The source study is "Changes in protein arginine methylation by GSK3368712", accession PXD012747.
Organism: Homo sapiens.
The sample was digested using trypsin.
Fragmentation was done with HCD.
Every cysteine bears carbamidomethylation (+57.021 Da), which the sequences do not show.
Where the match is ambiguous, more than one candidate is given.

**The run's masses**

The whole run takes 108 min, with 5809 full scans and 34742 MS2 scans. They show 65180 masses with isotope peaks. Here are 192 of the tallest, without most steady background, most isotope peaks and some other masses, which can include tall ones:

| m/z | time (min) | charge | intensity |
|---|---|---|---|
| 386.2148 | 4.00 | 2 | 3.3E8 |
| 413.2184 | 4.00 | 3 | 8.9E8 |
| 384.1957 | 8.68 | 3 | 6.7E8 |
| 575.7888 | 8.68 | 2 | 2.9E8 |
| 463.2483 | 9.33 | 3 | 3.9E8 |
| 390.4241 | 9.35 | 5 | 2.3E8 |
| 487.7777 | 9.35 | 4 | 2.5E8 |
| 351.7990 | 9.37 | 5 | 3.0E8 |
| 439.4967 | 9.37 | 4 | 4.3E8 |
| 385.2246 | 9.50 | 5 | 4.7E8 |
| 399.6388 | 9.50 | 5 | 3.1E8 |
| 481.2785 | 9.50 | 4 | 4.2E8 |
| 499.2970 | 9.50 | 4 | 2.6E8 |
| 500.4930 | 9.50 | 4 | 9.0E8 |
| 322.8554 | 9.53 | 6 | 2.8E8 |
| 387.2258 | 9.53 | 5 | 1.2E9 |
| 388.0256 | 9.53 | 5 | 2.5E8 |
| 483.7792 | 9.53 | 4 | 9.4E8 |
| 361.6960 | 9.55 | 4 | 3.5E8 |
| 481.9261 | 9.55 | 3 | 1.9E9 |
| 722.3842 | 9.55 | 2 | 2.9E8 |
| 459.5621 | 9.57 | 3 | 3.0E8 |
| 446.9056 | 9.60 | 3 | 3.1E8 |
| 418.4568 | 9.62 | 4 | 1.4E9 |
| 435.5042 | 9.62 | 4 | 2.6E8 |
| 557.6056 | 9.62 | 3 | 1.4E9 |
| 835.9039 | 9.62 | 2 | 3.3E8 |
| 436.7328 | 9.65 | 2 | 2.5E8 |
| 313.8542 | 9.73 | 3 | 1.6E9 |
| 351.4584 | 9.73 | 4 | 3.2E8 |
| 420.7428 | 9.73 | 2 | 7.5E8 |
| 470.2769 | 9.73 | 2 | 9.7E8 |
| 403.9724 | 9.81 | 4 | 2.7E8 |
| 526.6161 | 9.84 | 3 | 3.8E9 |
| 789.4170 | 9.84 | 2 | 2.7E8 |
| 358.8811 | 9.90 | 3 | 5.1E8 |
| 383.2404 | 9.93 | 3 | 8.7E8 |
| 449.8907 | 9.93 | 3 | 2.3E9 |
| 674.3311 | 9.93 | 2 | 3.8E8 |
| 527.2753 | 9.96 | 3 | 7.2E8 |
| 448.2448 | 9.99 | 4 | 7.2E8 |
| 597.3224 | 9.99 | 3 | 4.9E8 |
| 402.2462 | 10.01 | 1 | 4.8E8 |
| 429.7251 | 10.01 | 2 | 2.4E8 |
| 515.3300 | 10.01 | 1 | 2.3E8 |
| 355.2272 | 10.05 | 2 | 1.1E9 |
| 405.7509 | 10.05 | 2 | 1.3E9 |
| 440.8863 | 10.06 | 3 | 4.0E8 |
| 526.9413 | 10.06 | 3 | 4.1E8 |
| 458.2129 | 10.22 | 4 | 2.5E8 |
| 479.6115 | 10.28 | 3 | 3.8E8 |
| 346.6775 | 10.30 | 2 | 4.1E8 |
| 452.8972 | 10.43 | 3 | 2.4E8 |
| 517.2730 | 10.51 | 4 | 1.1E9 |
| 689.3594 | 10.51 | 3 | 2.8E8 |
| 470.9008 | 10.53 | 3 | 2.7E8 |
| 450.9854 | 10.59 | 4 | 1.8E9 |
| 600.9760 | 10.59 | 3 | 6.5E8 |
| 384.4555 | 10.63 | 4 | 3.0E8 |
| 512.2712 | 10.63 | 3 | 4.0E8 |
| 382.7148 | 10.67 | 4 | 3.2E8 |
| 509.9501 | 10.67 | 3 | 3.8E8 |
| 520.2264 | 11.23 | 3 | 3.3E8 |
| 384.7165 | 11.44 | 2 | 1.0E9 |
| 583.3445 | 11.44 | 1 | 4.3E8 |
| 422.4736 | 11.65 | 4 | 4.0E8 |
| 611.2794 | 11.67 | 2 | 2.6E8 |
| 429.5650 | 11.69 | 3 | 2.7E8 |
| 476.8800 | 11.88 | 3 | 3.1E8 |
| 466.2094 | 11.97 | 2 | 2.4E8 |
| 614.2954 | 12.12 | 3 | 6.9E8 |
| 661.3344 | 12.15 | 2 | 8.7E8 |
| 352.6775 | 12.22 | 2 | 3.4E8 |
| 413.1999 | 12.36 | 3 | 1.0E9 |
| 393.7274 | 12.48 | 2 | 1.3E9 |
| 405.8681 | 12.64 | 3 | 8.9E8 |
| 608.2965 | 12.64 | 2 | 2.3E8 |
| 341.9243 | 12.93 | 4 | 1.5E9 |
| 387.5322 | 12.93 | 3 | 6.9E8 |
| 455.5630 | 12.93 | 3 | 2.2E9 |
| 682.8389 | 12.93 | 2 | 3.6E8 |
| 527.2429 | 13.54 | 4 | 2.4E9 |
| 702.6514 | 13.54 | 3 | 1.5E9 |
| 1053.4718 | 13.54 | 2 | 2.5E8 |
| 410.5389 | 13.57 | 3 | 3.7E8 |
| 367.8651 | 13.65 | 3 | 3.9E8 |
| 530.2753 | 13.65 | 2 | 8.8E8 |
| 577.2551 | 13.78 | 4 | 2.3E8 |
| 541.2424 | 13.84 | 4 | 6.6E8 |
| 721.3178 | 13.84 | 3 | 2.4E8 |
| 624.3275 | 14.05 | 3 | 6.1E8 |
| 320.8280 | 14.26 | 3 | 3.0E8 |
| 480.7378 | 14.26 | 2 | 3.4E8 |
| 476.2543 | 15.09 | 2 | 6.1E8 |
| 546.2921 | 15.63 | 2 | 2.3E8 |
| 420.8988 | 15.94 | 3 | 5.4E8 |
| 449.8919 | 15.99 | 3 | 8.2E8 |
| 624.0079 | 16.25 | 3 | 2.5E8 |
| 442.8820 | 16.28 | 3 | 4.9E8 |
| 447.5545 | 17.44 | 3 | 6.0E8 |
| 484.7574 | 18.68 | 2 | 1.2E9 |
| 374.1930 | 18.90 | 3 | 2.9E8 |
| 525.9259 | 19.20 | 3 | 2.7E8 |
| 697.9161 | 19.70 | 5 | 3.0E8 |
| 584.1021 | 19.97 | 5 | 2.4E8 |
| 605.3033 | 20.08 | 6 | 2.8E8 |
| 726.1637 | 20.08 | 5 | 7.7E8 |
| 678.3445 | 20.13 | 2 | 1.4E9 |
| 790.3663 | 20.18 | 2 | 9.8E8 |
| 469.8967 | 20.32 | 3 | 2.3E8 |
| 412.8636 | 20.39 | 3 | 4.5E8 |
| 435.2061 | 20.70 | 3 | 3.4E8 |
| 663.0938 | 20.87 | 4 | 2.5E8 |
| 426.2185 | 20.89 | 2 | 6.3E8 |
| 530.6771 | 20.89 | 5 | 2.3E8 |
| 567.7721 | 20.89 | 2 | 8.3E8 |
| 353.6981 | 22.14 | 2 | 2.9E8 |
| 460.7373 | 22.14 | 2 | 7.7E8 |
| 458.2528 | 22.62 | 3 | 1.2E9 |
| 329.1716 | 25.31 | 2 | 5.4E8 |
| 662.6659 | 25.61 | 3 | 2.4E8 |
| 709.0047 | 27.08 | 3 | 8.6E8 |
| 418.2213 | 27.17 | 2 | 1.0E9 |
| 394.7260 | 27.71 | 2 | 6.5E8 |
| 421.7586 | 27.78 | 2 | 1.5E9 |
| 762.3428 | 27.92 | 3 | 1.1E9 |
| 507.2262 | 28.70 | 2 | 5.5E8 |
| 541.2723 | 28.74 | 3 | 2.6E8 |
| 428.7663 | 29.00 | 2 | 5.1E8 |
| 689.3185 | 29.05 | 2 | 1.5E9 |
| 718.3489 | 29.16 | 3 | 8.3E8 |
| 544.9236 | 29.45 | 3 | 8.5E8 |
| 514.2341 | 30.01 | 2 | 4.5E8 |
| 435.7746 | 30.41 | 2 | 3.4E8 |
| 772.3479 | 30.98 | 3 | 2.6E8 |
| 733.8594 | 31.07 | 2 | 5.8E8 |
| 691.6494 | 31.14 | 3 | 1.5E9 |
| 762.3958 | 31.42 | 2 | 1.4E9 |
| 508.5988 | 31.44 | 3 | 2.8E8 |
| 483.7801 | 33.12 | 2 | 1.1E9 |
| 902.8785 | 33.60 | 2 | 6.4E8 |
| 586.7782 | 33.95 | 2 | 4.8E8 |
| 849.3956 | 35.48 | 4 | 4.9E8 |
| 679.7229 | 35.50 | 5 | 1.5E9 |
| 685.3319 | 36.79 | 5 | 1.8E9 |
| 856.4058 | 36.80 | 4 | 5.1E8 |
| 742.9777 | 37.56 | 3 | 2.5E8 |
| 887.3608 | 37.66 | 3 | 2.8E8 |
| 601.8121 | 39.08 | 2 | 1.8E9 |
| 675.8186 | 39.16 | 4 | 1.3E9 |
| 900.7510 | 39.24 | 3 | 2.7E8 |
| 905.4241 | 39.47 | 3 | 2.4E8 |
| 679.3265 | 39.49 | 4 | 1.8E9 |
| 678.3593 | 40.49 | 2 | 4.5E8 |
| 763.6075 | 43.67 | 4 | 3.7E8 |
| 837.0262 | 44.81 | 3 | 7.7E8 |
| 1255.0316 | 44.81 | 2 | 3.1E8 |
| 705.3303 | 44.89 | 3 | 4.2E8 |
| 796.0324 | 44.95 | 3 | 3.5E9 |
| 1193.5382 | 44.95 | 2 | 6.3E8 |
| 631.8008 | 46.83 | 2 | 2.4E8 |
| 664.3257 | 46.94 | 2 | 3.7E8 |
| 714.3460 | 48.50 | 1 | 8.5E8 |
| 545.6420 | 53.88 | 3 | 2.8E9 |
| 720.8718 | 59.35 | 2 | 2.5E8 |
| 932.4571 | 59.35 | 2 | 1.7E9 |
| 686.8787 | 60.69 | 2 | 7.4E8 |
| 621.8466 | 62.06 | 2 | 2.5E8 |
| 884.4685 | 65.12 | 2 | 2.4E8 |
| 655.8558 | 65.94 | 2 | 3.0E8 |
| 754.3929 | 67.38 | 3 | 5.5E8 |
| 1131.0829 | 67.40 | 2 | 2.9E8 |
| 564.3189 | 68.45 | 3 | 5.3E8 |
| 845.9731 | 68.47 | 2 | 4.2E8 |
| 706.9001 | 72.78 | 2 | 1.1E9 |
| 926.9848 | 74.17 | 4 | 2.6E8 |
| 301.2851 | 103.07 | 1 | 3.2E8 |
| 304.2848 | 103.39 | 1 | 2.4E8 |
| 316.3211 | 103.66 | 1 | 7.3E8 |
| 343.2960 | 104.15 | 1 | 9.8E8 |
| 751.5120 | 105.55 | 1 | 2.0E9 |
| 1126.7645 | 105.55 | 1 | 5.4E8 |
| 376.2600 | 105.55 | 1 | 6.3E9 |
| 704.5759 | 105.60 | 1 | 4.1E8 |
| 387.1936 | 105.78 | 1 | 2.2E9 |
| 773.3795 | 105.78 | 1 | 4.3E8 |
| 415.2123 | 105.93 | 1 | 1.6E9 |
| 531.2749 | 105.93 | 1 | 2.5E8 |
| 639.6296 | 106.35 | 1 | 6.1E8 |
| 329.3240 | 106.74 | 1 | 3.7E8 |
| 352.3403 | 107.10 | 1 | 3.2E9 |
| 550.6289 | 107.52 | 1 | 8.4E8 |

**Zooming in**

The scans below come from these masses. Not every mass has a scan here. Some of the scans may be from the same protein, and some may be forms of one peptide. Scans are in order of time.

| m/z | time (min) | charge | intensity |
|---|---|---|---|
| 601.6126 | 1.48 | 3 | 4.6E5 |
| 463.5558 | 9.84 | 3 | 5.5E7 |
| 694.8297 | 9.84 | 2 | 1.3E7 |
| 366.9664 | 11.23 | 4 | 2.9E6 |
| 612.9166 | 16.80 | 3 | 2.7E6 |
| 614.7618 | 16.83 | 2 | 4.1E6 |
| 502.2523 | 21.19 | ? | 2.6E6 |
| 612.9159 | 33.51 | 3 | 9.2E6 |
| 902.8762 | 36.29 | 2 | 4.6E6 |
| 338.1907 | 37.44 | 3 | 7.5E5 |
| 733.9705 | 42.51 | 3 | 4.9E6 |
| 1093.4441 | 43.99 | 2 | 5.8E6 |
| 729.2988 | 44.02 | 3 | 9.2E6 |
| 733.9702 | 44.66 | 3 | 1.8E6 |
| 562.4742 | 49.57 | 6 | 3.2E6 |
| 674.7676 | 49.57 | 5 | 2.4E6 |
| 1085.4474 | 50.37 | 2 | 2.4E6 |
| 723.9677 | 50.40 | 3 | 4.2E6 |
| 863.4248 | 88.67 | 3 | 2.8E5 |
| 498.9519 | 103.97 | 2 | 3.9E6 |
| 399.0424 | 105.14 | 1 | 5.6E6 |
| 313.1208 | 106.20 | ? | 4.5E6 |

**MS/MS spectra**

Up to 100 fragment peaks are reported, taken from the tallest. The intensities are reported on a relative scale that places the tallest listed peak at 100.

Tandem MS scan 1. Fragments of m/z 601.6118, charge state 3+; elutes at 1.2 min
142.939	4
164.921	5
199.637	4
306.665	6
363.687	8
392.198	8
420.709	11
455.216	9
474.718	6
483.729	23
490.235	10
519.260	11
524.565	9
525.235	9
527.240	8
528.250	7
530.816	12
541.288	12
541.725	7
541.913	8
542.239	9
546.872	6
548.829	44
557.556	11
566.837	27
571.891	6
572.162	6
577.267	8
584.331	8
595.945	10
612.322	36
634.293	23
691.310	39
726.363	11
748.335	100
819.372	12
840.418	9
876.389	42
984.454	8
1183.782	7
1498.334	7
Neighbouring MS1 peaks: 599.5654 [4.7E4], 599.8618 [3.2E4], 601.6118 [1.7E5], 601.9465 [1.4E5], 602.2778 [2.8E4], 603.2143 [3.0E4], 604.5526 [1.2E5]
Possible identities:
  R[+14.0157]GGGAAGAGGGGSGAGGGSGGSGGR - 0.99
Protein: Kelch domain-containing protein 10 (KLHDC10, Q6PID8)
Identified fragments: {"306.665": "b8++", "363.687": "b10++", "392.198": "b11++", "420.709": "b12++", "455.216": "b13-H2O++", "483.729": "b14-H2O++", "490.235": "y6+", "528.250": "b15++", "541.288": "b7+", "577.267": "y7+", "584.331": "a8+", "595.945": "precursor-NH3+++", "612.322": "b8+", "634.293": "y8+", "691.310": "y9+", "726.363": "b10+", "748.335": "y10+", "819.372": "y11+", "840.418": "b12+", "876.389": "y12+", "984.454": "b14+"}

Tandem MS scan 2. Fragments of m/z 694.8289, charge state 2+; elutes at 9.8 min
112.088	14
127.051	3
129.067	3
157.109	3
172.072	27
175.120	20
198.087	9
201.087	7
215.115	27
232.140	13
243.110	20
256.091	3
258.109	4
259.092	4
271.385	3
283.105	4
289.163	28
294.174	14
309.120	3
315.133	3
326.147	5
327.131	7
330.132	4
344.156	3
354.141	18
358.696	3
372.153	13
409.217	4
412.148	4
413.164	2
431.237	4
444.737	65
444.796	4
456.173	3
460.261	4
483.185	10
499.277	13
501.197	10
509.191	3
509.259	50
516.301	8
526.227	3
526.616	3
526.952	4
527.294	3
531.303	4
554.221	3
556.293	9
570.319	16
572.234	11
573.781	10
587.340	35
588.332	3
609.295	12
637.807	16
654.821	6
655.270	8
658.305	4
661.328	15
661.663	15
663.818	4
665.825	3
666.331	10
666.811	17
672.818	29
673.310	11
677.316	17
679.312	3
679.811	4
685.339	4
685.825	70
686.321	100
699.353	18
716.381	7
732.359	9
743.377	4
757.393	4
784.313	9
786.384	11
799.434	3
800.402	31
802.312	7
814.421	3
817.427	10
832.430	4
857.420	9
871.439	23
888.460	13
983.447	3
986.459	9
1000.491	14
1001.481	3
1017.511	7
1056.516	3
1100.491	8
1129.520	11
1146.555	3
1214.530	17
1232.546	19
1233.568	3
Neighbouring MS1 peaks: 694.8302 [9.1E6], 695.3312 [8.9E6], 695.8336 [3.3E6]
Possible identities:
  GGGAEEATEAGR[+14.0157]GGR - 0.99
Protein: Gamma-taxilin (TXLNG, Q9NUQ3)
Identified fragments: {"112.088": "imm(R-NH3)", "129.067": "GA internal", "157.109": "y1-H2O+", "172.072": "b3+", "175.120": "y1+", "201.087": "AE internal", "215.115": "y2-NH3+", "232.140": "y2+", "243.110": "b4+", "258.109": "GAE internal", "259.092": "EE internal", "289.163": "y3+", "315.133": "GGAE internal", "330.132": "AEE internal", "344.156": "a5+", "354.141": "b5-H2O+", "358.696": "y7++", "372.153": "b5+", "409.217": "y8++", "444.737": "y9++", "483.185": "b6-H2O+", "499.277": "y5-NH3+", "501.197": "b6+", "509.259": "y10++", "516.301": "y5+", "554.221": "b7-H2O+", "570.319": "y6-NH3+", "572.234": "b7+", "573.781": "y11++", "587.340": "y6+", "609.295": "y12++", "637.807": "y13++", "655.270": "b8-H2O+", "685.825": "precursor-H2O++", "686.321": "precursor-NH3++", "699.353": "y7-NH3+", "716.381": "y7+", "784.313": "b9-H2O+", "800.402": "y8-NH3+", "817.427": "y8+", "871.439": "y9-NH3+", "888.460": "y9+", "1000.491": "y10-NH3+", "1017.511": "y10+", "1100.491": "b12+", "1129.520": "y11-NH3+", "1146.555": "y11+", "1214.530": "b14+"}

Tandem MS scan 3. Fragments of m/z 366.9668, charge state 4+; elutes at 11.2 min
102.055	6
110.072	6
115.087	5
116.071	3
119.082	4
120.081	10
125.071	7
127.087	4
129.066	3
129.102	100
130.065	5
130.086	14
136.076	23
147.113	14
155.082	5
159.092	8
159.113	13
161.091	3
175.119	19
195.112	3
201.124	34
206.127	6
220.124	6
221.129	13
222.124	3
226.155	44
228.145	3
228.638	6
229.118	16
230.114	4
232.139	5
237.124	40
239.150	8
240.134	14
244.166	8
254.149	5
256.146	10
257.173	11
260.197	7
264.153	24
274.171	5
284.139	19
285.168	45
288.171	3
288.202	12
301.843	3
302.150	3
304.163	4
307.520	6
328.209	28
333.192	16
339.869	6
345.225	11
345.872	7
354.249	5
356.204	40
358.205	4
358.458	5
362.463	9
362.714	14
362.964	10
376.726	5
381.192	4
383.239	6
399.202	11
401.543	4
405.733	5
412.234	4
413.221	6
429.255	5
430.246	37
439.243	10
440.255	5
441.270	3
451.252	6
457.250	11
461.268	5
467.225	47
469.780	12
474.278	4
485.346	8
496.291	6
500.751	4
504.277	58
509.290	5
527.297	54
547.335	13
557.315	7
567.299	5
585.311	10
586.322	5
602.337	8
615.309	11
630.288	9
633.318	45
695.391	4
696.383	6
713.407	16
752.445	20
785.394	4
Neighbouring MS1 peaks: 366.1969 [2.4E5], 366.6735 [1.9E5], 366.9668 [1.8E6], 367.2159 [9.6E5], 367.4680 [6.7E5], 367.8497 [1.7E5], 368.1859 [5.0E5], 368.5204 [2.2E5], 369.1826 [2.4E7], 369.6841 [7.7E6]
Possible identities:
  R[+14.0157]GGATQKPKPPWK - 0.99
Protein: RBPJ-interacting and tubulin-associated protein 1 (RITA1, Q96K30)
Identified fragments: {"129.102": "y1-H2O+", "130.086": "y1-NH3+", "147.113": "y1+", "159.092": "imm(W)", "220.124": "b5-H2O++", "228.145": "b2+", "230.114": "GAT internal", "257.173": "a3+", "264.153": "y4++", "285.168": "b3+", "328.209": "a4+", "333.192": "y2+", "345.872": "b10+++", "354.249": "KPK internal", "356.204": "b4+", "362.463": "precursor-H2O++++", "362.714": "precursor-H2O++++ 13C", "362.964": "precursor-H2O++++ 13C2", "376.726": "y6++", "381.192": "PPW internal", "405.733": "b8++", "412.234": "y3-H2O+", "413.221": "y3-NH3+", "429.255": "a5+", "430.246": "y3+", "439.243": "b5-H2O+", "440.255": "b12+++", "457.250": "b5+", "461.268": "b9-NH3++", "469.780": "b9++", "496.291": "y8-NH3++", "509.290": "y4-H2O+", "527.297": "y4+", "557.315": "a6+", "567.299": "b6-H2O+", "585.311": "b6+", "695.391": "b7-H2O+", "696.383": "b7-NH3+", "713.407": "b7+", "752.445": "y6+"}

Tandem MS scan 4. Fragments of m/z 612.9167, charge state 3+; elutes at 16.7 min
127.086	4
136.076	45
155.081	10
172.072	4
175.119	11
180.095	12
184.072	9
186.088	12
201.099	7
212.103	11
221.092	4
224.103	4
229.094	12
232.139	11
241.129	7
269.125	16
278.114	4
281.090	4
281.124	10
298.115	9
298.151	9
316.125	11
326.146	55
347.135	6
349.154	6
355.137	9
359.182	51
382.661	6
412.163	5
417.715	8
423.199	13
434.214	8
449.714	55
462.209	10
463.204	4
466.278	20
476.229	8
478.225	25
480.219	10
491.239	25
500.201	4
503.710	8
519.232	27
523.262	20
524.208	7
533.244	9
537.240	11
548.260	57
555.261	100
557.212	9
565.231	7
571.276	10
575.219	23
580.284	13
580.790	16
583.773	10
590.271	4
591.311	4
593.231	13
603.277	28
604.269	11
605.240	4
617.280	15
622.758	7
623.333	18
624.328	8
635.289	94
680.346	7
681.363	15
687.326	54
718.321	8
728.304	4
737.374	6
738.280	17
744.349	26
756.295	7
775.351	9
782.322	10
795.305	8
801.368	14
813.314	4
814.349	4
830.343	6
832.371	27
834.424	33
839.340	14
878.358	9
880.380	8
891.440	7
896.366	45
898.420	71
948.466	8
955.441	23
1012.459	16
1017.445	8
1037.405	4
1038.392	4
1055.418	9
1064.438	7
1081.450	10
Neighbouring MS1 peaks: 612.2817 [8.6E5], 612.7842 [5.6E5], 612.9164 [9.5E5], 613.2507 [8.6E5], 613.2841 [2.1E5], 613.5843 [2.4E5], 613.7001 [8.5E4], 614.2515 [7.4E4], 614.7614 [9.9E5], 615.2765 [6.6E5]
Possible identities:
  GGGGSGGYYGQGGM[+15.9949]SGGGW[+15.9949]R - 0.75
Protein: Heterogeneous nuclear ribonucleoprotein H3 (HNRNPH3, P31942), if the peptide is right
Identified fragments: {"136.076": "imm(Y)", "172.072": "b3+", "175.119": "y1+", "201.099": "a4+", "229.094": "b4+", "278.114": "GGY internal", "298.115": "b5-H2O+", "316.125": "b5+", "355.137": "b6-H2O+", "359.182": "y2-H2O+", "382.661": "y7-H2O++", "412.163": "b7-H2O+", "434.214": "y3+", "491.239": "y4+", "503.710": "y10-H2O++", "548.260": "y5+", "575.219": "b8-H2O+", "593.231": "b8+", "617.280": "y6-H2O+", "622.758": "y12++", "635.289": "y6+", "728.304": "a9+", "738.280": "b9-H2O+", "756.295": "b9+", "775.351": "y8-CH4SO+", "782.322": "y7+", "795.305": "b10-H2O+", "813.314": "b10+", "832.371": "y9-CH4SO+", "839.340": "y8+", "878.358": "y9-H2O+", "896.366": "y9+", "1017.445": "y11-CH4SO+", "1037.405": "b13-H2O+", "1038.392": "b13-NH3+", "1055.418": "b13+", "1064.438": "y11-NH3+", "1081.450": "y11+"}

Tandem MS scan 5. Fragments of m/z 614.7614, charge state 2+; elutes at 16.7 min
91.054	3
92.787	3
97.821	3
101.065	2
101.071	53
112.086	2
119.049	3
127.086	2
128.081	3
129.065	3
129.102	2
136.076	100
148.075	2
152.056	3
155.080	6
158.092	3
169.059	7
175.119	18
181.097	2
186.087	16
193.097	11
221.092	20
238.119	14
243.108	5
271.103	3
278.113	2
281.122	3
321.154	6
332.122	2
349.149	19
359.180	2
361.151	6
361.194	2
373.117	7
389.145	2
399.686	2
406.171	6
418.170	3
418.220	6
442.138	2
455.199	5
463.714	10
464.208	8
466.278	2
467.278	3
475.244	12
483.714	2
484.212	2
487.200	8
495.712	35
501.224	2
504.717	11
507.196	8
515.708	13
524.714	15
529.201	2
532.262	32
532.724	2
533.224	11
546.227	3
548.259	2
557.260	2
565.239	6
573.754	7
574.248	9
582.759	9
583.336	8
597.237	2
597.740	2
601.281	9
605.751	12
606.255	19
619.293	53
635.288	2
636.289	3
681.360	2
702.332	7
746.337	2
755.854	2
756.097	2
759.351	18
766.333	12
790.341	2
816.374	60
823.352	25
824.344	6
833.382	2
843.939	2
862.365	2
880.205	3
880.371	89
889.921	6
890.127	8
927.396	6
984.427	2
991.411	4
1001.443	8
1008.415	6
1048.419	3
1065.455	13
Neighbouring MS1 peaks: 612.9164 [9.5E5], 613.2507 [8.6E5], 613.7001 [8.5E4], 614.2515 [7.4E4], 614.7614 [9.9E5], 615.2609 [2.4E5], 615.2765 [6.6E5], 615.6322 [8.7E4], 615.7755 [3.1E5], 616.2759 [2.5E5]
Possible identities:
  YGQGGM[+15.9949]SGGGWR - 0.99
Protein: Heterogeneous nuclear ribonucleoprotein H3 (HNRNPH3, P31942)
Identified fragments: {"101.071": "imm(Q)", "112.086": "imm(R-NH3)", "136.076": "imm(Y)", "158.092": "y1-NH3+", "175.119": "y1+", "186.087": "GQ internal", "193.097": "a2+", "221.092": "b2+", "243.108": "GQG internal", "321.154": "a3+", "332.122": "b3-NH3+", "349.149": "b3+", "361.194": "y2+", "389.145": "b4-NH3+", "406.171": "b4+", "418.220": "y3+", "475.244": "y4+", "495.712": "y10-H2O++", "504.717": "y10++", "524.714": "y11-NH3++", "532.262": "y5+", "533.224": "y11++", "546.227": "b6-CH4SO+", "582.759": "precursor-CH4SO++", "601.281": "y6-H2O+", "605.751": "precursor-H2O++", "606.255": "precursor-NH3++", "619.293": "y6+", "702.332": "y7-CH4SO+", "759.351": "y8-CH4SO+", "766.333": "y7+", "816.374": "y9-CH4SO+", "823.352": "y8+", "862.365": "y9-H2O+", "880.371": "y9+", "991.411": "y10-NH3+", "1048.419": "y11-NH3+", "1065.455": "y11+"}

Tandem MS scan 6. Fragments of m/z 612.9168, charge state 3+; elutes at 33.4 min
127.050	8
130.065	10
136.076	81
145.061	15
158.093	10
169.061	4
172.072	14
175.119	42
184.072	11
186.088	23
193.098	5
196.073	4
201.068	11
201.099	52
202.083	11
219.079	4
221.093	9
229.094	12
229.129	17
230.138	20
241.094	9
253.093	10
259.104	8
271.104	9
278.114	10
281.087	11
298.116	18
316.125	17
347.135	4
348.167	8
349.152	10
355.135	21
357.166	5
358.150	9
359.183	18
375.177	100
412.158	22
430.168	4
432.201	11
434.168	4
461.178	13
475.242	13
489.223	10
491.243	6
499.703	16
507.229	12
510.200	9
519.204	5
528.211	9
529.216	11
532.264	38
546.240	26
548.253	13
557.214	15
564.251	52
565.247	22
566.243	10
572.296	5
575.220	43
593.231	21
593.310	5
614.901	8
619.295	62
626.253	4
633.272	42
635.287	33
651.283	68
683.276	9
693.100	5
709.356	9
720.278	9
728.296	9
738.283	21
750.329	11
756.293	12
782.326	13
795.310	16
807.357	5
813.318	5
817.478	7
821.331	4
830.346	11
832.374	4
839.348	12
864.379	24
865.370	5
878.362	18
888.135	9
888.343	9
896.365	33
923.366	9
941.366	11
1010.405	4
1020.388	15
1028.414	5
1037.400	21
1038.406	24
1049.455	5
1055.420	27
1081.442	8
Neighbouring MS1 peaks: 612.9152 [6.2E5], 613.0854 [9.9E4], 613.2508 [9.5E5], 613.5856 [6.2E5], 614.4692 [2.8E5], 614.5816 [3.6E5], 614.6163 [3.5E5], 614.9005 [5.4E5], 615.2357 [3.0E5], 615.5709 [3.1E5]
Possible identities:
  GGGGSGGYYGQGGMSGGGW[+31.9898]R - 0.80
Protein: Heterogeneous nuclear ribonucleoprotein H3 (HNRNPH3, P31942), if the peptide is right
Identified fragments: {"127.050": "GS-H2O internal", "136.076": "imm(Y)", "145.061": "GS internal", "158.093": "y1-NH3+", "172.072": "b3+", "175.119": "y1+", "184.072": "GGS-H2O internal", "186.088": "GQ internal", "193.098": "GY-CO internal", "201.068": "MS-H2O internal", "201.099": "a4+", "202.083": "GGS internal", "219.079": "MS internal", "221.093": "GY internal", "229.094": "b4+", "259.104": "GGGS internal", "278.114": "GGY internal", "298.116": "b5-H2O+", "316.125": "b5+", "349.152": "YGQ internal", "355.135": "b6-H2O+", "375.177": "y2-H2O+", "412.158": "b7-H2O+", "430.168": "b7+", "432.201": "y3-H2O+", "489.223": "y4-H2O+", "507.229": "y4+", "564.251": "y5+", "575.220": "b8-H2O+", "593.231": "b8+", "633.272": "y6-H2O+", "651.283": "y6+", "728.296": "a9+", "738.283": "b9-H2O+", "756.293": "b9+", "782.326": "y7+", "795.310": "b10-H2O+", "813.318": "b10+", "821.331": "y8-H2O+", "839.348": "y8+", "878.362": "y9-H2O+", "896.365": "y9+", "923.366": "b11-H2O+", "941.366": "b11+", "1037.400": "b13-H2O+", "1038.406": "b13-H2O+ 13C", "1055.420": "b13+", "1081.442": "y11+"}

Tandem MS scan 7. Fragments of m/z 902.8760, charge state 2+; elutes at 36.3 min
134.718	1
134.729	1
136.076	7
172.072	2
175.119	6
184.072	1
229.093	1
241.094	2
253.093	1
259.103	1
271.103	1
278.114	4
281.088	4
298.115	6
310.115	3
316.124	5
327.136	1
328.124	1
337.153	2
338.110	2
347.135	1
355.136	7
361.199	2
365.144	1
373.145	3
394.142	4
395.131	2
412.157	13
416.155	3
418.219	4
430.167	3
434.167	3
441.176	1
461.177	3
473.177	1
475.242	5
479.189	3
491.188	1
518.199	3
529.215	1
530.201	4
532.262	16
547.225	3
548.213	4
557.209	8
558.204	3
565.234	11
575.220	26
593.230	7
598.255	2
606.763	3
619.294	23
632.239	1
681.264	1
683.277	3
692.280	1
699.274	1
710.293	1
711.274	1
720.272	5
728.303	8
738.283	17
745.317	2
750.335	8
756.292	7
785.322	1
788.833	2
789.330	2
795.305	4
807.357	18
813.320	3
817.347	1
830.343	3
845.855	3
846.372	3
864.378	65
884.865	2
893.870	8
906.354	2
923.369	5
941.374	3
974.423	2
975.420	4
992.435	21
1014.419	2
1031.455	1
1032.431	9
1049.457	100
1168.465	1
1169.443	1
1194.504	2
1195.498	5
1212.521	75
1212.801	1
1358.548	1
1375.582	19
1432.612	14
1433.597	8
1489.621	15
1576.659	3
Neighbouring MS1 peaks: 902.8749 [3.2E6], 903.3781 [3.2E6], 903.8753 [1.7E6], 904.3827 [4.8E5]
Against scan 5, the neutral mass is about 576.23 Da heavier. Recurring here: that scan's y1+, y2+, y3+, y4+, y5+ and y6+.
Possible identities:
  GGGGSGGYYGQGGMSGGGWR - 0.99
Protein: Heterogeneous nuclear ribonucleoprotein H3 (HNRNPH3, P31942)
Identified fragments: {"136.076": "imm(Y)", "172.072": "b3+", "175.119": "y1+", "229.093": "b4+", "259.103": "GGGS internal", "278.114": "GGY internal", "298.115": "b5-H2O+", "316.124": "b5+", "327.136": "YY internal", "355.136": "b6-H2O+", "361.199": "y2+", "365.144": "SGGY internal", "373.145": "b6+", "412.157": "b7-H2O+", "418.219": "y3+", "430.167": "b7+", "441.176": "GGYY internal", "475.242": "y4+", "532.262": "y5+", "565.234": "a8+", "575.220": "b8-H2O+", "593.230": "b8+", "598.255": "y12-NH3++", "606.763": "y12++", "619.294": "y6+", "728.303": "a9+", "738.283": "b9-H2O+", "745.317": "y15++", "750.335": "y7+", "756.292": "b9+", "785.322": "a10+", "788.833": "y16++", "789.330": "y16++ 13C", "795.305": "b10-H2O+", "807.357": "y8+", "813.320": "b10+", "817.347": "y17++", "845.855": "y18++", "846.372": "y9-H2O+", "864.378": "y9+", "893.870": "precursor-H2O++", "923.369": "b11-H2O+", "941.374": "b11+", "974.423": "y10-H2O+", "992.435": "y10+", "1031.455": "y11-H2O+", "1032.431": "y11-NH3+", "1049.457": "y11+", "1194.504": "y12-H2O+", "1195.498": "y12-NH3+", "1212.521": "y12+", "1358.548": "y13-NH3+", "1375.582": "y13+", "1432.612": "y14+", "1489.621": "y15+", "1576.659": "y16+"}

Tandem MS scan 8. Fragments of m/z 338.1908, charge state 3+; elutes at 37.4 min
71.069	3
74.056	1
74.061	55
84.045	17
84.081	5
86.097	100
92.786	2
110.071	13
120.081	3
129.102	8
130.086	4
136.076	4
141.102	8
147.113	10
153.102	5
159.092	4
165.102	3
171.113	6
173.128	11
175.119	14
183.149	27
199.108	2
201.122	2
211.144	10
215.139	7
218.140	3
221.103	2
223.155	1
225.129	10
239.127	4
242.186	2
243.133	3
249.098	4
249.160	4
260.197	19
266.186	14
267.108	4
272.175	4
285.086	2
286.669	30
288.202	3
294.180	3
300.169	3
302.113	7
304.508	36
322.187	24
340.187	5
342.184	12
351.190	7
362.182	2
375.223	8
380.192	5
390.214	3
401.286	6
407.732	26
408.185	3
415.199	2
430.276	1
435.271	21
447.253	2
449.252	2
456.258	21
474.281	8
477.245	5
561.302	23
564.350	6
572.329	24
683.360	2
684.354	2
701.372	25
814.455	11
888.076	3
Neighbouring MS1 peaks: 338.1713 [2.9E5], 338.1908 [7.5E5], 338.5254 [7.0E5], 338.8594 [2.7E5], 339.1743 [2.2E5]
Possible identities:
  TPLEHIFR - 0.99
Protein: Raftlin (RFTN1, Q14699)
Identified fragments: {"74.061": "a1+", "84.045": "imm(E-H2O)", "86.097": "imm(L/I)", "110.071": "imm(H)", "120.081": "imm(F)", "171.113": "a2+", "175.119": "y1+", "183.149": "PL-CO internal", "199.108": "b2+", "211.144": "PL internal", "215.139": "LE-CO internal", "218.140": "y3++", "243.133": "LE internal", "249.098": "EH-H2O internal", "267.108": "EH internal", "286.669": "y4++", "294.180": "b3-H2O+", "304.508": "y7+++", "322.187": "y2+", "340.187": "PLE internal", "342.184": "y5-H2O++", "351.190": "y5++", "362.182": "LEH-H2O internal", "380.192": "LEH internal", "407.732": "y6++", "435.271": "y3+", "447.253": "y7-H2O++", "456.258": "y7++", "477.245": "PLEH internal", "572.329": "y4+", "683.360": "y5-H2O+", "701.372": "y5+", "814.455": "y6+"}

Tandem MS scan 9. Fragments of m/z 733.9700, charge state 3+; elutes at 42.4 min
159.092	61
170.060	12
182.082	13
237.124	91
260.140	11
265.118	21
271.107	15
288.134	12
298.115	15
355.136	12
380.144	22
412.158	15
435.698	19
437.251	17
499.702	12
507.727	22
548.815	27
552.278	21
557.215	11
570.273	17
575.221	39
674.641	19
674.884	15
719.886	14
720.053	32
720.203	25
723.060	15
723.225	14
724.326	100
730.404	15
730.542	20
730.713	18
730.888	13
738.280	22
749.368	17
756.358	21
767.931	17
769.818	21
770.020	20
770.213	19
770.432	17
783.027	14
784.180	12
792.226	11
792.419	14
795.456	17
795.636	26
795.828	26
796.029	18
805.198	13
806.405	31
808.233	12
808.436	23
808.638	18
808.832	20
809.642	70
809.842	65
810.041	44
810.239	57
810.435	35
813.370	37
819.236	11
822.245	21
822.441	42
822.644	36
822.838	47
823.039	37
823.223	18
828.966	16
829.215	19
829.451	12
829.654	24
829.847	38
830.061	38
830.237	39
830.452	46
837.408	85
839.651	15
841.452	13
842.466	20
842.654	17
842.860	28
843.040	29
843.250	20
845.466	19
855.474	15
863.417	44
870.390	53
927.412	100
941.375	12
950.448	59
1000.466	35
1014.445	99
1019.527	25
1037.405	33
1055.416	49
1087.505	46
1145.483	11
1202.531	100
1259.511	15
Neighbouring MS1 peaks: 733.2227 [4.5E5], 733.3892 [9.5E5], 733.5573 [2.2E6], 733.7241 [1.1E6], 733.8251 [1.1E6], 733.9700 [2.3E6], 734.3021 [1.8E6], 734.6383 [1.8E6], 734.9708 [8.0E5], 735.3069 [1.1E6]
Possible identities:
  GGGGSGGYYGQGGMSGGGWR[+28.0313]GM[+15.9949]Y - 0.40
Protein: Heterogeneous nuclear ribonucleoprotein H3 (HNRNPH3, P31942), if the peptide is right
Identified fragments: {"159.092": "imm(W)", "182.082": "y1+", "265.118": "y2-CH4SO+", "298.115": "b5-H2O+", "355.136": "b6-H2O+", "412.158": "b7-H2O+", "435.698": "y7++", "507.727": "y9++", "570.273": "y4+", "575.221": "b8-H2O+", "738.280": "b9-H2O+", "749.368": "y6-CH4SO+", "756.358": "y5+", "795.828": "y15-NH3++", "813.370": "y6+", "863.417": "y8-CH4SO+", "870.390": "y7+", "927.412": "y8+", "941.375": "b11+", "950.448": "y9-CH4SO+", "1014.445": "y9+", "1037.405": "b13-H2O+", "1055.416": "b13+", "1145.483": "y10+", "1259.511": "y12+"}

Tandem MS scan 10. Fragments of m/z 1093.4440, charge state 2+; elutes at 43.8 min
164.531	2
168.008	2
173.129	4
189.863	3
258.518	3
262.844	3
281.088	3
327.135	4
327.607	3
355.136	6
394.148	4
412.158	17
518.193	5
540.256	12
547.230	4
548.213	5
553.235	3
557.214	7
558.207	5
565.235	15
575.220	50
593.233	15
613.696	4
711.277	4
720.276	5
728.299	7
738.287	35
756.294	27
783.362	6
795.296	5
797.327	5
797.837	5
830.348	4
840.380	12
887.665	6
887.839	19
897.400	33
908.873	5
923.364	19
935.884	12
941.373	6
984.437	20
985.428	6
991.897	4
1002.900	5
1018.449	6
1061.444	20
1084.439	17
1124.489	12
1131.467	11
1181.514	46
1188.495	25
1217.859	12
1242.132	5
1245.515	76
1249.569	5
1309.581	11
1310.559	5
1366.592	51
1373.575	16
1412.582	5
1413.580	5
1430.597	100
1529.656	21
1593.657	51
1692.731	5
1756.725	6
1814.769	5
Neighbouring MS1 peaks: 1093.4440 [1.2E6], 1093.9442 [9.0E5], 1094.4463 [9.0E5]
Against scan 7, the neutral mass is about 381.14 Da heavier. The peaks in common include scan 7's b8+, b9+ and b11+. Shifted by that mass: that scan's y7+ to 1131.467 (y10+ here), y8+ to 1188.495 (y11+ here), y9+ to 1245.515 (y12+ here), y10+ to 1373.575 (y13+ here), y11+ to 1430.597 (y14+ here).
Possible identities:
  GGGGSGGYYGQGGM[+15.9949]SGGGWR[+14.0157]GMY - 0.99
Protein: Heterogeneous nuclear ribonucleoprotein H3 (HNRNPH3, P31942)
Identified fragments: {"327.135": "YY internal", "355.136": "b6-H2O+", "412.158": "b7-H2O+", "540.256": "y4+", "565.235": "a8+", "575.220": "b8-H2O+", "593.233": "b8+", "728.299": "a9+", "738.287": "b9-H2O+", "756.294": "b9+", "783.362": "y6+", "795.296": "b10-H2O+", "797.327": "y15++", "840.380": "y7+", "897.400": "y8+", "908.873": "b20++", "923.364": "b11-H2O+", "935.884": "y18++", "941.373": "b11+", "984.437": "y9+", "1002.900": "b22++", "1061.444": "precursor-CH4SO++", "1084.439": "precursor-H2O++", "1124.489": "y11-CH4SO+", "1131.467": "y10+", "1181.514": "y12-CH4SO+", "1188.495": "y11+", "1245.515": "y12+", "1309.581": "y13-CH4SO+", "1366.592": "y14-CH4SO+", "1373.575": "y13+", "1412.582": "y14-H2O+", "1413.580": "y14-NH3+", "1430.597": "y14+", "1529.656": "y15-CH4SO+", "1593.657": "y15+", "1692.731": "y16-CH4SO+", "1756.725": "y16+"}

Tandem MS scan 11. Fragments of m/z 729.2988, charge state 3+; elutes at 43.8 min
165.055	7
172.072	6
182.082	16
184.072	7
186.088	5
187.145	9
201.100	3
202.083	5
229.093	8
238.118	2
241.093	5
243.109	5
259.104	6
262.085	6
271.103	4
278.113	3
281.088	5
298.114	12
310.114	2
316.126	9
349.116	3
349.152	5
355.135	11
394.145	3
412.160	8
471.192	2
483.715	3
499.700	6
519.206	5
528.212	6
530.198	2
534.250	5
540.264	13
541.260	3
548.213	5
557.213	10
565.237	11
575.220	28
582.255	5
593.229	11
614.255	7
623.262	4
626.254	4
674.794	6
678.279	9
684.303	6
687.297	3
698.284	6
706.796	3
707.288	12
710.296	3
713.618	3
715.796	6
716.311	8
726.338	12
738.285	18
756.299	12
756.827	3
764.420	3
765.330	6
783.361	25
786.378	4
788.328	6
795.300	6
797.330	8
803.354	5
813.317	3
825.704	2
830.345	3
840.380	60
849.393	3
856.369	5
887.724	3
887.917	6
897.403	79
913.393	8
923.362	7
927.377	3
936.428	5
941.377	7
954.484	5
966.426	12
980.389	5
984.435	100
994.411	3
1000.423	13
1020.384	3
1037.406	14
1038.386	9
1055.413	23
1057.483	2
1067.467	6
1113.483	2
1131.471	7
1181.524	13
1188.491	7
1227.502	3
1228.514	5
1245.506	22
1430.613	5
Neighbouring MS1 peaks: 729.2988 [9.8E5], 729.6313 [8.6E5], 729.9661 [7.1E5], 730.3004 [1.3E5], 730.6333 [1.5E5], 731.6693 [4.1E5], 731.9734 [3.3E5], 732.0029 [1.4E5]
Same neutral mass as scan 10, at another charge and at about the same time. The peaks in common include scan 10's y7+, y8+, y9+, y10+, y11+, y12+, y14+ and y15++.
Possible identities:
  GGGGSGGYYGQGGM[+15.9949]SGGGWR[+14.0157]GMY - 0.99
Protein: Heterogeneous nuclear ribonucleoprotein H3 (HNRNPH3, P31942)
Identified fragments: {"172.072": "b3+", "182.082": "y1+", "184.072": "GGS-H2O internal", "186.088": "GQ internal", "201.100": "a4+", "202.083": "GGS internal", "229.093": "b4+", "243.109": "GQG internal", "259.104": "GGGS internal", "262.085": "GGM[+15.9949] internal", "278.113": "GGY internal", "298.114": "b5-H2O+", "316.126": "b5+", "349.116": "GGM[+15.9949]S internal", "349.152": "YGQ internal", "355.135": "b6-H2O+", "412.160": "b7-H2O+", "483.715": "y9-H2O++", "540.264": "y4+", "565.237": "a8+", "575.220": "b8-H2O+", "593.229": "b8+", "614.255": "y12-H2O++", "623.262": "y12++", "678.279": "y13-H2O++", "687.297": "y13++", "706.796": "y14-H2O++", "707.288": "y14-NH3++", "710.296": "y22+++", "715.796": "y14++", "726.338": "y5+", "738.285": "b9-H2O+", "756.299": "b9+", "765.330": "y15-CH4SO++", "783.361": "y6+", "788.328": "y15-H2O++", "795.300": "b10-H2O+", "797.330": "y15++", "813.317": "b10+", "840.380": "y7+", "897.403": "y8+", "923.362": "b11-H2O+", "927.377": "y18-NH3++", "941.377": "b11+", "966.426": "y9-H2O+", "980.389": "b12-H2O+", "984.435": "y9+", "1037.406": "b13-H2O+", "1038.386": "b13-NH3+", "1055.413": "b13+", "1067.467": "y10-CH4SO+", "1131.471": "y10+", "1188.491": "y11+", "1227.502": "y12-H2O+", "1245.506": "y12+", "1430.613": "y14+"}

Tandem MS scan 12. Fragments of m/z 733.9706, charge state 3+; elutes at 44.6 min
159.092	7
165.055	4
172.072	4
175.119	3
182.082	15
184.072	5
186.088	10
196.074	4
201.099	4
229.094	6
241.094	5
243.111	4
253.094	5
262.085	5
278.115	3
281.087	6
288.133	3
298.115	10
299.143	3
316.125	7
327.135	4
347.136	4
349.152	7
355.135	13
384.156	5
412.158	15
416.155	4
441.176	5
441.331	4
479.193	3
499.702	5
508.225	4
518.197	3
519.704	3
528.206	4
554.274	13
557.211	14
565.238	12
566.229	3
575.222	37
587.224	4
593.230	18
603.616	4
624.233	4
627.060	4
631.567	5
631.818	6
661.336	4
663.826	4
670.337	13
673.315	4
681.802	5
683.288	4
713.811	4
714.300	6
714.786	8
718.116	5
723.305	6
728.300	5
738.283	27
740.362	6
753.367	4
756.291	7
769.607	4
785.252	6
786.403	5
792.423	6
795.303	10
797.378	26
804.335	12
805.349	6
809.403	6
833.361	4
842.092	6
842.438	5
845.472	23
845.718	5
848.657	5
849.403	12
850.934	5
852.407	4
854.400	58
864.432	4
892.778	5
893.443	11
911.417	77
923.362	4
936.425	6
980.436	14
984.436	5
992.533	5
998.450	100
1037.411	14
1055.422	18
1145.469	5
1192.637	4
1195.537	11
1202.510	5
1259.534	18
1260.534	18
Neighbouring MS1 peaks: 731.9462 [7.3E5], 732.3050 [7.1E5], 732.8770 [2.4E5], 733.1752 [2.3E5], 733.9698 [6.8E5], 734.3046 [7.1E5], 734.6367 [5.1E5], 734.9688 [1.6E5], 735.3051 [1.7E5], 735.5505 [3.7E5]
Relative to scan 11, the neutral mass is about 14.02 Da heavier. Recurring here: scan 11's b3+, b4+, b5+, b8+, b9+, b13+ and y1+. Moved by the same mass: that scan's y4+ to 554.274, y5+ to 740.362, y6+ to 797.378, y7+ to 854.400, y8+ to 911.417.
Possible identities:
  GGGGSGGYYGQGGM[+15.9949]SGGGWR[+28.0313]GMY - 0.85
Protein: Heterogeneous nuclear ribonucleoprotein H3 (HNRNPH3, P31942)
Identified fragments: {"159.092": "imm(W)", "172.072": "b3+", "182.082": "y1+", "186.088": "GQ internal", "201.099": "a4+", "229.094": "b4+", "243.111": "GQG internal", "262.085": "GGM[+15.9949] internal", "278.115": "GGY internal", "288.133": "a5+", "298.115": "b5-H2O+", "316.125": "b5+", "327.135": "YY internal", "349.152": "YGQ internal", "355.135": "b6-H2O+", "384.156": "GYY internal", "412.158": "b7-H2O+", "441.176": "GGYY internal", "554.274": "y4+", "565.238": "a8+", "575.222": "b8-H2O+", "593.230": "b8+", "713.811": "y14-H2O++", "714.300": "y14-NH3++", "728.300": "precursor-NH3+++", "738.283": "b9-H2O+", "740.362": "y5+", "756.291": "b9+", "795.303": "b10-H2O+", "797.378": "y6+", "804.335": "y15++", "854.400": "y7+", "911.417": "y8+", "923.362": "b11-H2O+", "980.436": "y9-H2O+", "998.450": "y9+", "1037.411": "b13-H2O+", "1055.422": "b13+", "1145.469": "y10+", "1195.537": "y12-CH4SO+", "1202.510": "y11+", "1259.534": "y12+", "1260.534": "y12+ 13C"}

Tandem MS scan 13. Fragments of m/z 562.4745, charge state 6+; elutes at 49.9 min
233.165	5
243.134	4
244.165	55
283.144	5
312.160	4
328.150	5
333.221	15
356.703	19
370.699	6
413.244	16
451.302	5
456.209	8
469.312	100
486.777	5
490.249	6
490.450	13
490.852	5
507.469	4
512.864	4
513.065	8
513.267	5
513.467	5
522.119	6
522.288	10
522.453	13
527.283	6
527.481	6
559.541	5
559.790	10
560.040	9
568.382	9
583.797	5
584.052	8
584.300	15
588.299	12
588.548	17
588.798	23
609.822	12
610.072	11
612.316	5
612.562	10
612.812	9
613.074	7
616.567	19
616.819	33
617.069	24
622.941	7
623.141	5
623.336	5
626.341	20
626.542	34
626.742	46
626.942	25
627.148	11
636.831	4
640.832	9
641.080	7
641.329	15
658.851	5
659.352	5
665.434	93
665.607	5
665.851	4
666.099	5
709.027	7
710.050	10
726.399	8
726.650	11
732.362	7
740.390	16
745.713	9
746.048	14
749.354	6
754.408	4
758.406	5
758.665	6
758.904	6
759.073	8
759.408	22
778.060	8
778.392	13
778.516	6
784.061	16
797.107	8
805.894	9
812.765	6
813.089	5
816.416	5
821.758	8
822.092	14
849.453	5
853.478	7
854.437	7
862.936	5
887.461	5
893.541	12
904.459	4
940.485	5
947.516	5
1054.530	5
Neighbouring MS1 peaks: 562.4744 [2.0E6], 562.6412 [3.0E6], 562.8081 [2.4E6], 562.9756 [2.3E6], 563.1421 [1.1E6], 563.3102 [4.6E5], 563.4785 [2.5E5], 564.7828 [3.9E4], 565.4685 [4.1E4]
Possible identities:
  [+42.0106]-SIPETQKGVIFYESHGKLEYKDIPVPKPK - 0.90
Protein: Alcohol dehydrogenase 1 (ADH1, P00330, Saccharomyces cerevisiae), a common contaminant
Identified fragments: {"243.134": "b2+", "244.165": "y2+", "328.150": "PET internal", "333.221": "y6++", "451.302": "y4-H2O+", "456.209": "PETQ internal", "469.312": "y4+", "522.119": "y27^6", "522.288": "y27^6 13C", "522.453": "y27^6 13C2", "568.382": "y5+", "584.300": "PETQK internal", "665.434": "y6+", "710.050": "y18+++", "759.073": "y19+++", "759.408": "y19+++ 13C", "778.516": "y7+", "893.541": "y8+"}

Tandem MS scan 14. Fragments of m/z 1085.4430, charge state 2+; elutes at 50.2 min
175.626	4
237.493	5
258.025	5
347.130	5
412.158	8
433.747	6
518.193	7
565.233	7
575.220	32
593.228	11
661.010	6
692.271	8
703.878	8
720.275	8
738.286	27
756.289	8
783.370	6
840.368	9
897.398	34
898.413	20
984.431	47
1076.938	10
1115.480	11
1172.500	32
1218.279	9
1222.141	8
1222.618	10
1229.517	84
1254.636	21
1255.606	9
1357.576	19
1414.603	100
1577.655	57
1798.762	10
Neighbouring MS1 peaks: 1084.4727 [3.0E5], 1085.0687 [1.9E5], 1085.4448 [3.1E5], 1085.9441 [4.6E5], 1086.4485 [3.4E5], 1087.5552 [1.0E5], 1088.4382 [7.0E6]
Against scan 10, the neutral mass is about 16.00 Da lighter. Shared peaks include scan 10's b8+, b9+, y6+, y7+, y8+ and y9+. Moved by the same mass: that scan's y10+ to 1115.480, y11+ to 1172.500, y12+ to 1229.517, y13+ to 1357.576, y14+ to 1414.603.
Possible identities:
  GGGGSGGYYGQGGMSGGGWR[+14.0157]GMY - 0.90
Protein: Heterogeneous nuclear ribonucleoprotein H3 (HNRNPH3, P31942)
Identified fragments: {"412.158": "b7-H2O+", "565.233": "a8+", "575.220": "b8-H2O+", "593.228": "b8+", "738.286": "b9-H2O+", "756.289": "b9+", "783.370": "y6+", "840.368": "y7+", "897.398": "y8+", "984.431": "y9+", "1076.938": "precursor-NH3++", "1115.480": "y10+", "1172.500": "y11+", "1229.517": "y12+", "1357.576": "y13+", "1414.603": "y14+", "1577.655": "y15+"}

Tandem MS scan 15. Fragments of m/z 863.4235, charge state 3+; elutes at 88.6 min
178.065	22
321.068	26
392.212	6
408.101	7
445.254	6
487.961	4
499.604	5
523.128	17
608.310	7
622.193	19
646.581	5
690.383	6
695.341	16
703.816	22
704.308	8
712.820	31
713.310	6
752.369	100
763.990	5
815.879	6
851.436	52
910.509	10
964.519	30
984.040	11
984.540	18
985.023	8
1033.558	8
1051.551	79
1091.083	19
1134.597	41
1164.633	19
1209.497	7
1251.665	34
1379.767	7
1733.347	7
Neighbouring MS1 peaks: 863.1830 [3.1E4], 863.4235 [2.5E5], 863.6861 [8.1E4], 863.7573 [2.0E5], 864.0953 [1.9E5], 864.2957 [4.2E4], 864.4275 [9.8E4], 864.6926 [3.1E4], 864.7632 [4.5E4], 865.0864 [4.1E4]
Possible identities:
  CCSDVFNQVVKSISIVGSYVGNR - 0.99
Protein: Alcohol dehydrogenase 1 (ADH1, P00330, Saccharomyces cerevisiae), a common contaminant
Identified fragments: {"321.068": "b2+", "408.101": "b3+", "445.254": "y4+", "523.128": "b4+", "608.310": "y5+", "622.193": "b5+", "690.383": "y13++", "695.341": "y6+", "703.816": "b12-H2O++", "704.308": "b12-NH3++", "712.820": "b12++", "752.369": "y7+", "851.436": "y8+", "910.509": "y17++", "964.519": "y9+", "984.040": "y18++", "984.540": "y18++ 13C", "1033.558": "y19++", "1051.551": "y10+", "1091.083": "y20++", "1134.597": "y21++", "1164.633": "y11+", "1209.497": "b10+", "1251.665": "y12+", "1379.767": "y13+"}

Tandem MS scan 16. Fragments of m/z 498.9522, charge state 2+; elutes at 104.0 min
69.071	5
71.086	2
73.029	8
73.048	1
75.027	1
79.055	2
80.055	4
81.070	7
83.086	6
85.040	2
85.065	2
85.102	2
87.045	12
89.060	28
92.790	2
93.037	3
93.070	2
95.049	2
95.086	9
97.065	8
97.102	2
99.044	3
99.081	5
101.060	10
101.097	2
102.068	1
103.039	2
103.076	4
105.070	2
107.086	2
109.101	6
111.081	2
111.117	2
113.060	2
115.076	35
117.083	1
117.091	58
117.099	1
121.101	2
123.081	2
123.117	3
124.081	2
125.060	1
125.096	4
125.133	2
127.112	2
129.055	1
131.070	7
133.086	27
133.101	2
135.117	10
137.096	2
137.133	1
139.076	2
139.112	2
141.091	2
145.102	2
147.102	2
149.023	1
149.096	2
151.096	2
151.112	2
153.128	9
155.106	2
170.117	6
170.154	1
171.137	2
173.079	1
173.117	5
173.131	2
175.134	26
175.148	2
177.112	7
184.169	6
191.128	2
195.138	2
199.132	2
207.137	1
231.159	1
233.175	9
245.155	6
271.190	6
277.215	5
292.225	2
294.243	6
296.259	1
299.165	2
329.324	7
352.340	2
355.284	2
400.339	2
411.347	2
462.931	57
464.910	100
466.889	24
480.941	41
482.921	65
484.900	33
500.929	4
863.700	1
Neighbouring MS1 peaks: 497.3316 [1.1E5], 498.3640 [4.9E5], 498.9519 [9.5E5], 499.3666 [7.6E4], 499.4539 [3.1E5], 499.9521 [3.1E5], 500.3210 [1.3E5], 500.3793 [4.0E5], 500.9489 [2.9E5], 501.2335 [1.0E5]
Possible identities: no reliable match

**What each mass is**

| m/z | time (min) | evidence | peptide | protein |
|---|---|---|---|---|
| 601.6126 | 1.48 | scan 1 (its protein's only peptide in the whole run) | R[+14.0157]GGGAAGAGGGGSGAGGGSGGSGGR | KLHDC10 (rests on one peptide) |
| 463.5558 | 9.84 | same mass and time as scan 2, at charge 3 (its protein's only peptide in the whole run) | GGGAEEATEAGR[+14.0157]GGR | TXLNG (rests on one peptide) |
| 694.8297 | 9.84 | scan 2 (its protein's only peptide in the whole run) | GGGAEEATEAGR[+14.0157]GGR | TXLNG (rests on one peptide) |
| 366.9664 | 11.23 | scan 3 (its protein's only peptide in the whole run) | R[+14.0157]GGATQKPKPPWK | RITA1 (rests on one peptide) |
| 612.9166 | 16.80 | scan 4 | GGGGSGGYYGQGGM[+15.9949]SGGGW[+15.9949]R (uncertain) | HNRNPH3, if the peptide is right |
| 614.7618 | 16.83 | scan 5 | YGQGGM[+15.9949]SGGGWR | HNRNPH3 |
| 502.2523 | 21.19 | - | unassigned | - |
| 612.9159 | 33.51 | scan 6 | GGGGSGGYYGQGGMSGGGW[+31.9898]R (uncertain) | HNRNPH3, if the peptide is right |
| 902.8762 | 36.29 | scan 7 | GGGGSGGYYGQGGMSGGGWR | HNRNPH3 |
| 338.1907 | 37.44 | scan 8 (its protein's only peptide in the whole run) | TPLEHIFR | RFTN1 (rests on one peptide) |
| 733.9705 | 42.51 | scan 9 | GGGGSGGYYGQGGMSGGGWR[+28.0313]GM[+15.9949]Y (only a guess) | HNRNPH3, if the peptide is right |
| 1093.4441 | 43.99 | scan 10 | GGGGSGGYYGQGGM[+15.9949]SGGGWR[+14.0157]GMY | HNRNPH3 |
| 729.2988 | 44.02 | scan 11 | GGGGSGGYYGQGGM[+15.9949]SGGGWR[+14.0157]GMY | HNRNPH3 |
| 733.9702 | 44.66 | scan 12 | GGGGSGGYYGQGGM[+15.9949]SGGGWR[+28.0313]GMY | HNRNPH3 |
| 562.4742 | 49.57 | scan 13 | [+42.0106]-SIPETQKGVIFYESHGKLEYKDIPVPKPK | ADH1 of Saccharomyces cerevisiae, a contaminant |
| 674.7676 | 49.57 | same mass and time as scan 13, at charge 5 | [+42.0106]-SIPETQKGVIFYESHGKLEYKDIPVPKPK | ADH1 of Saccharomyces cerevisiae, a contaminant |
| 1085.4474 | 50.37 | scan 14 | GGGGSGGYYGQGGMSGGGWR[+14.0157]GMY | HNRNPH3 |
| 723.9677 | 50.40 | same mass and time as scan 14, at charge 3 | GGGGSGGYYGQGGMSGGGWR[+14.0157]GMY | HNRNPH3 |
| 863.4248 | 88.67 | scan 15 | CCSDVFNQVVKSISIVGSYVGNR | ADH1 of Saccharomyces cerevisiae, a contaminant |
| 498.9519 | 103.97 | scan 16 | unassigned | - |
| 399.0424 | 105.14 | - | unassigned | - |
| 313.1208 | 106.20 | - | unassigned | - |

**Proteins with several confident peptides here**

- Scans 5, 7, 10, 11, 12 and 14: 3 peptides of Heterogeneous nuclear ribonucleoprotein H3 (HNRNPH3, P31942). These scans cover residues 324-346 of its 346 residues. Scans 4, 6 and 9 may belong here too.
- Scans 13 and 15: 2 peptides of Alcohol dehydrogenase 1 (ADH1, P00330, Saccharomyces cerevisiae), a common contaminant. These scans cover residues 2-30 and 277-299 of its 348 residues.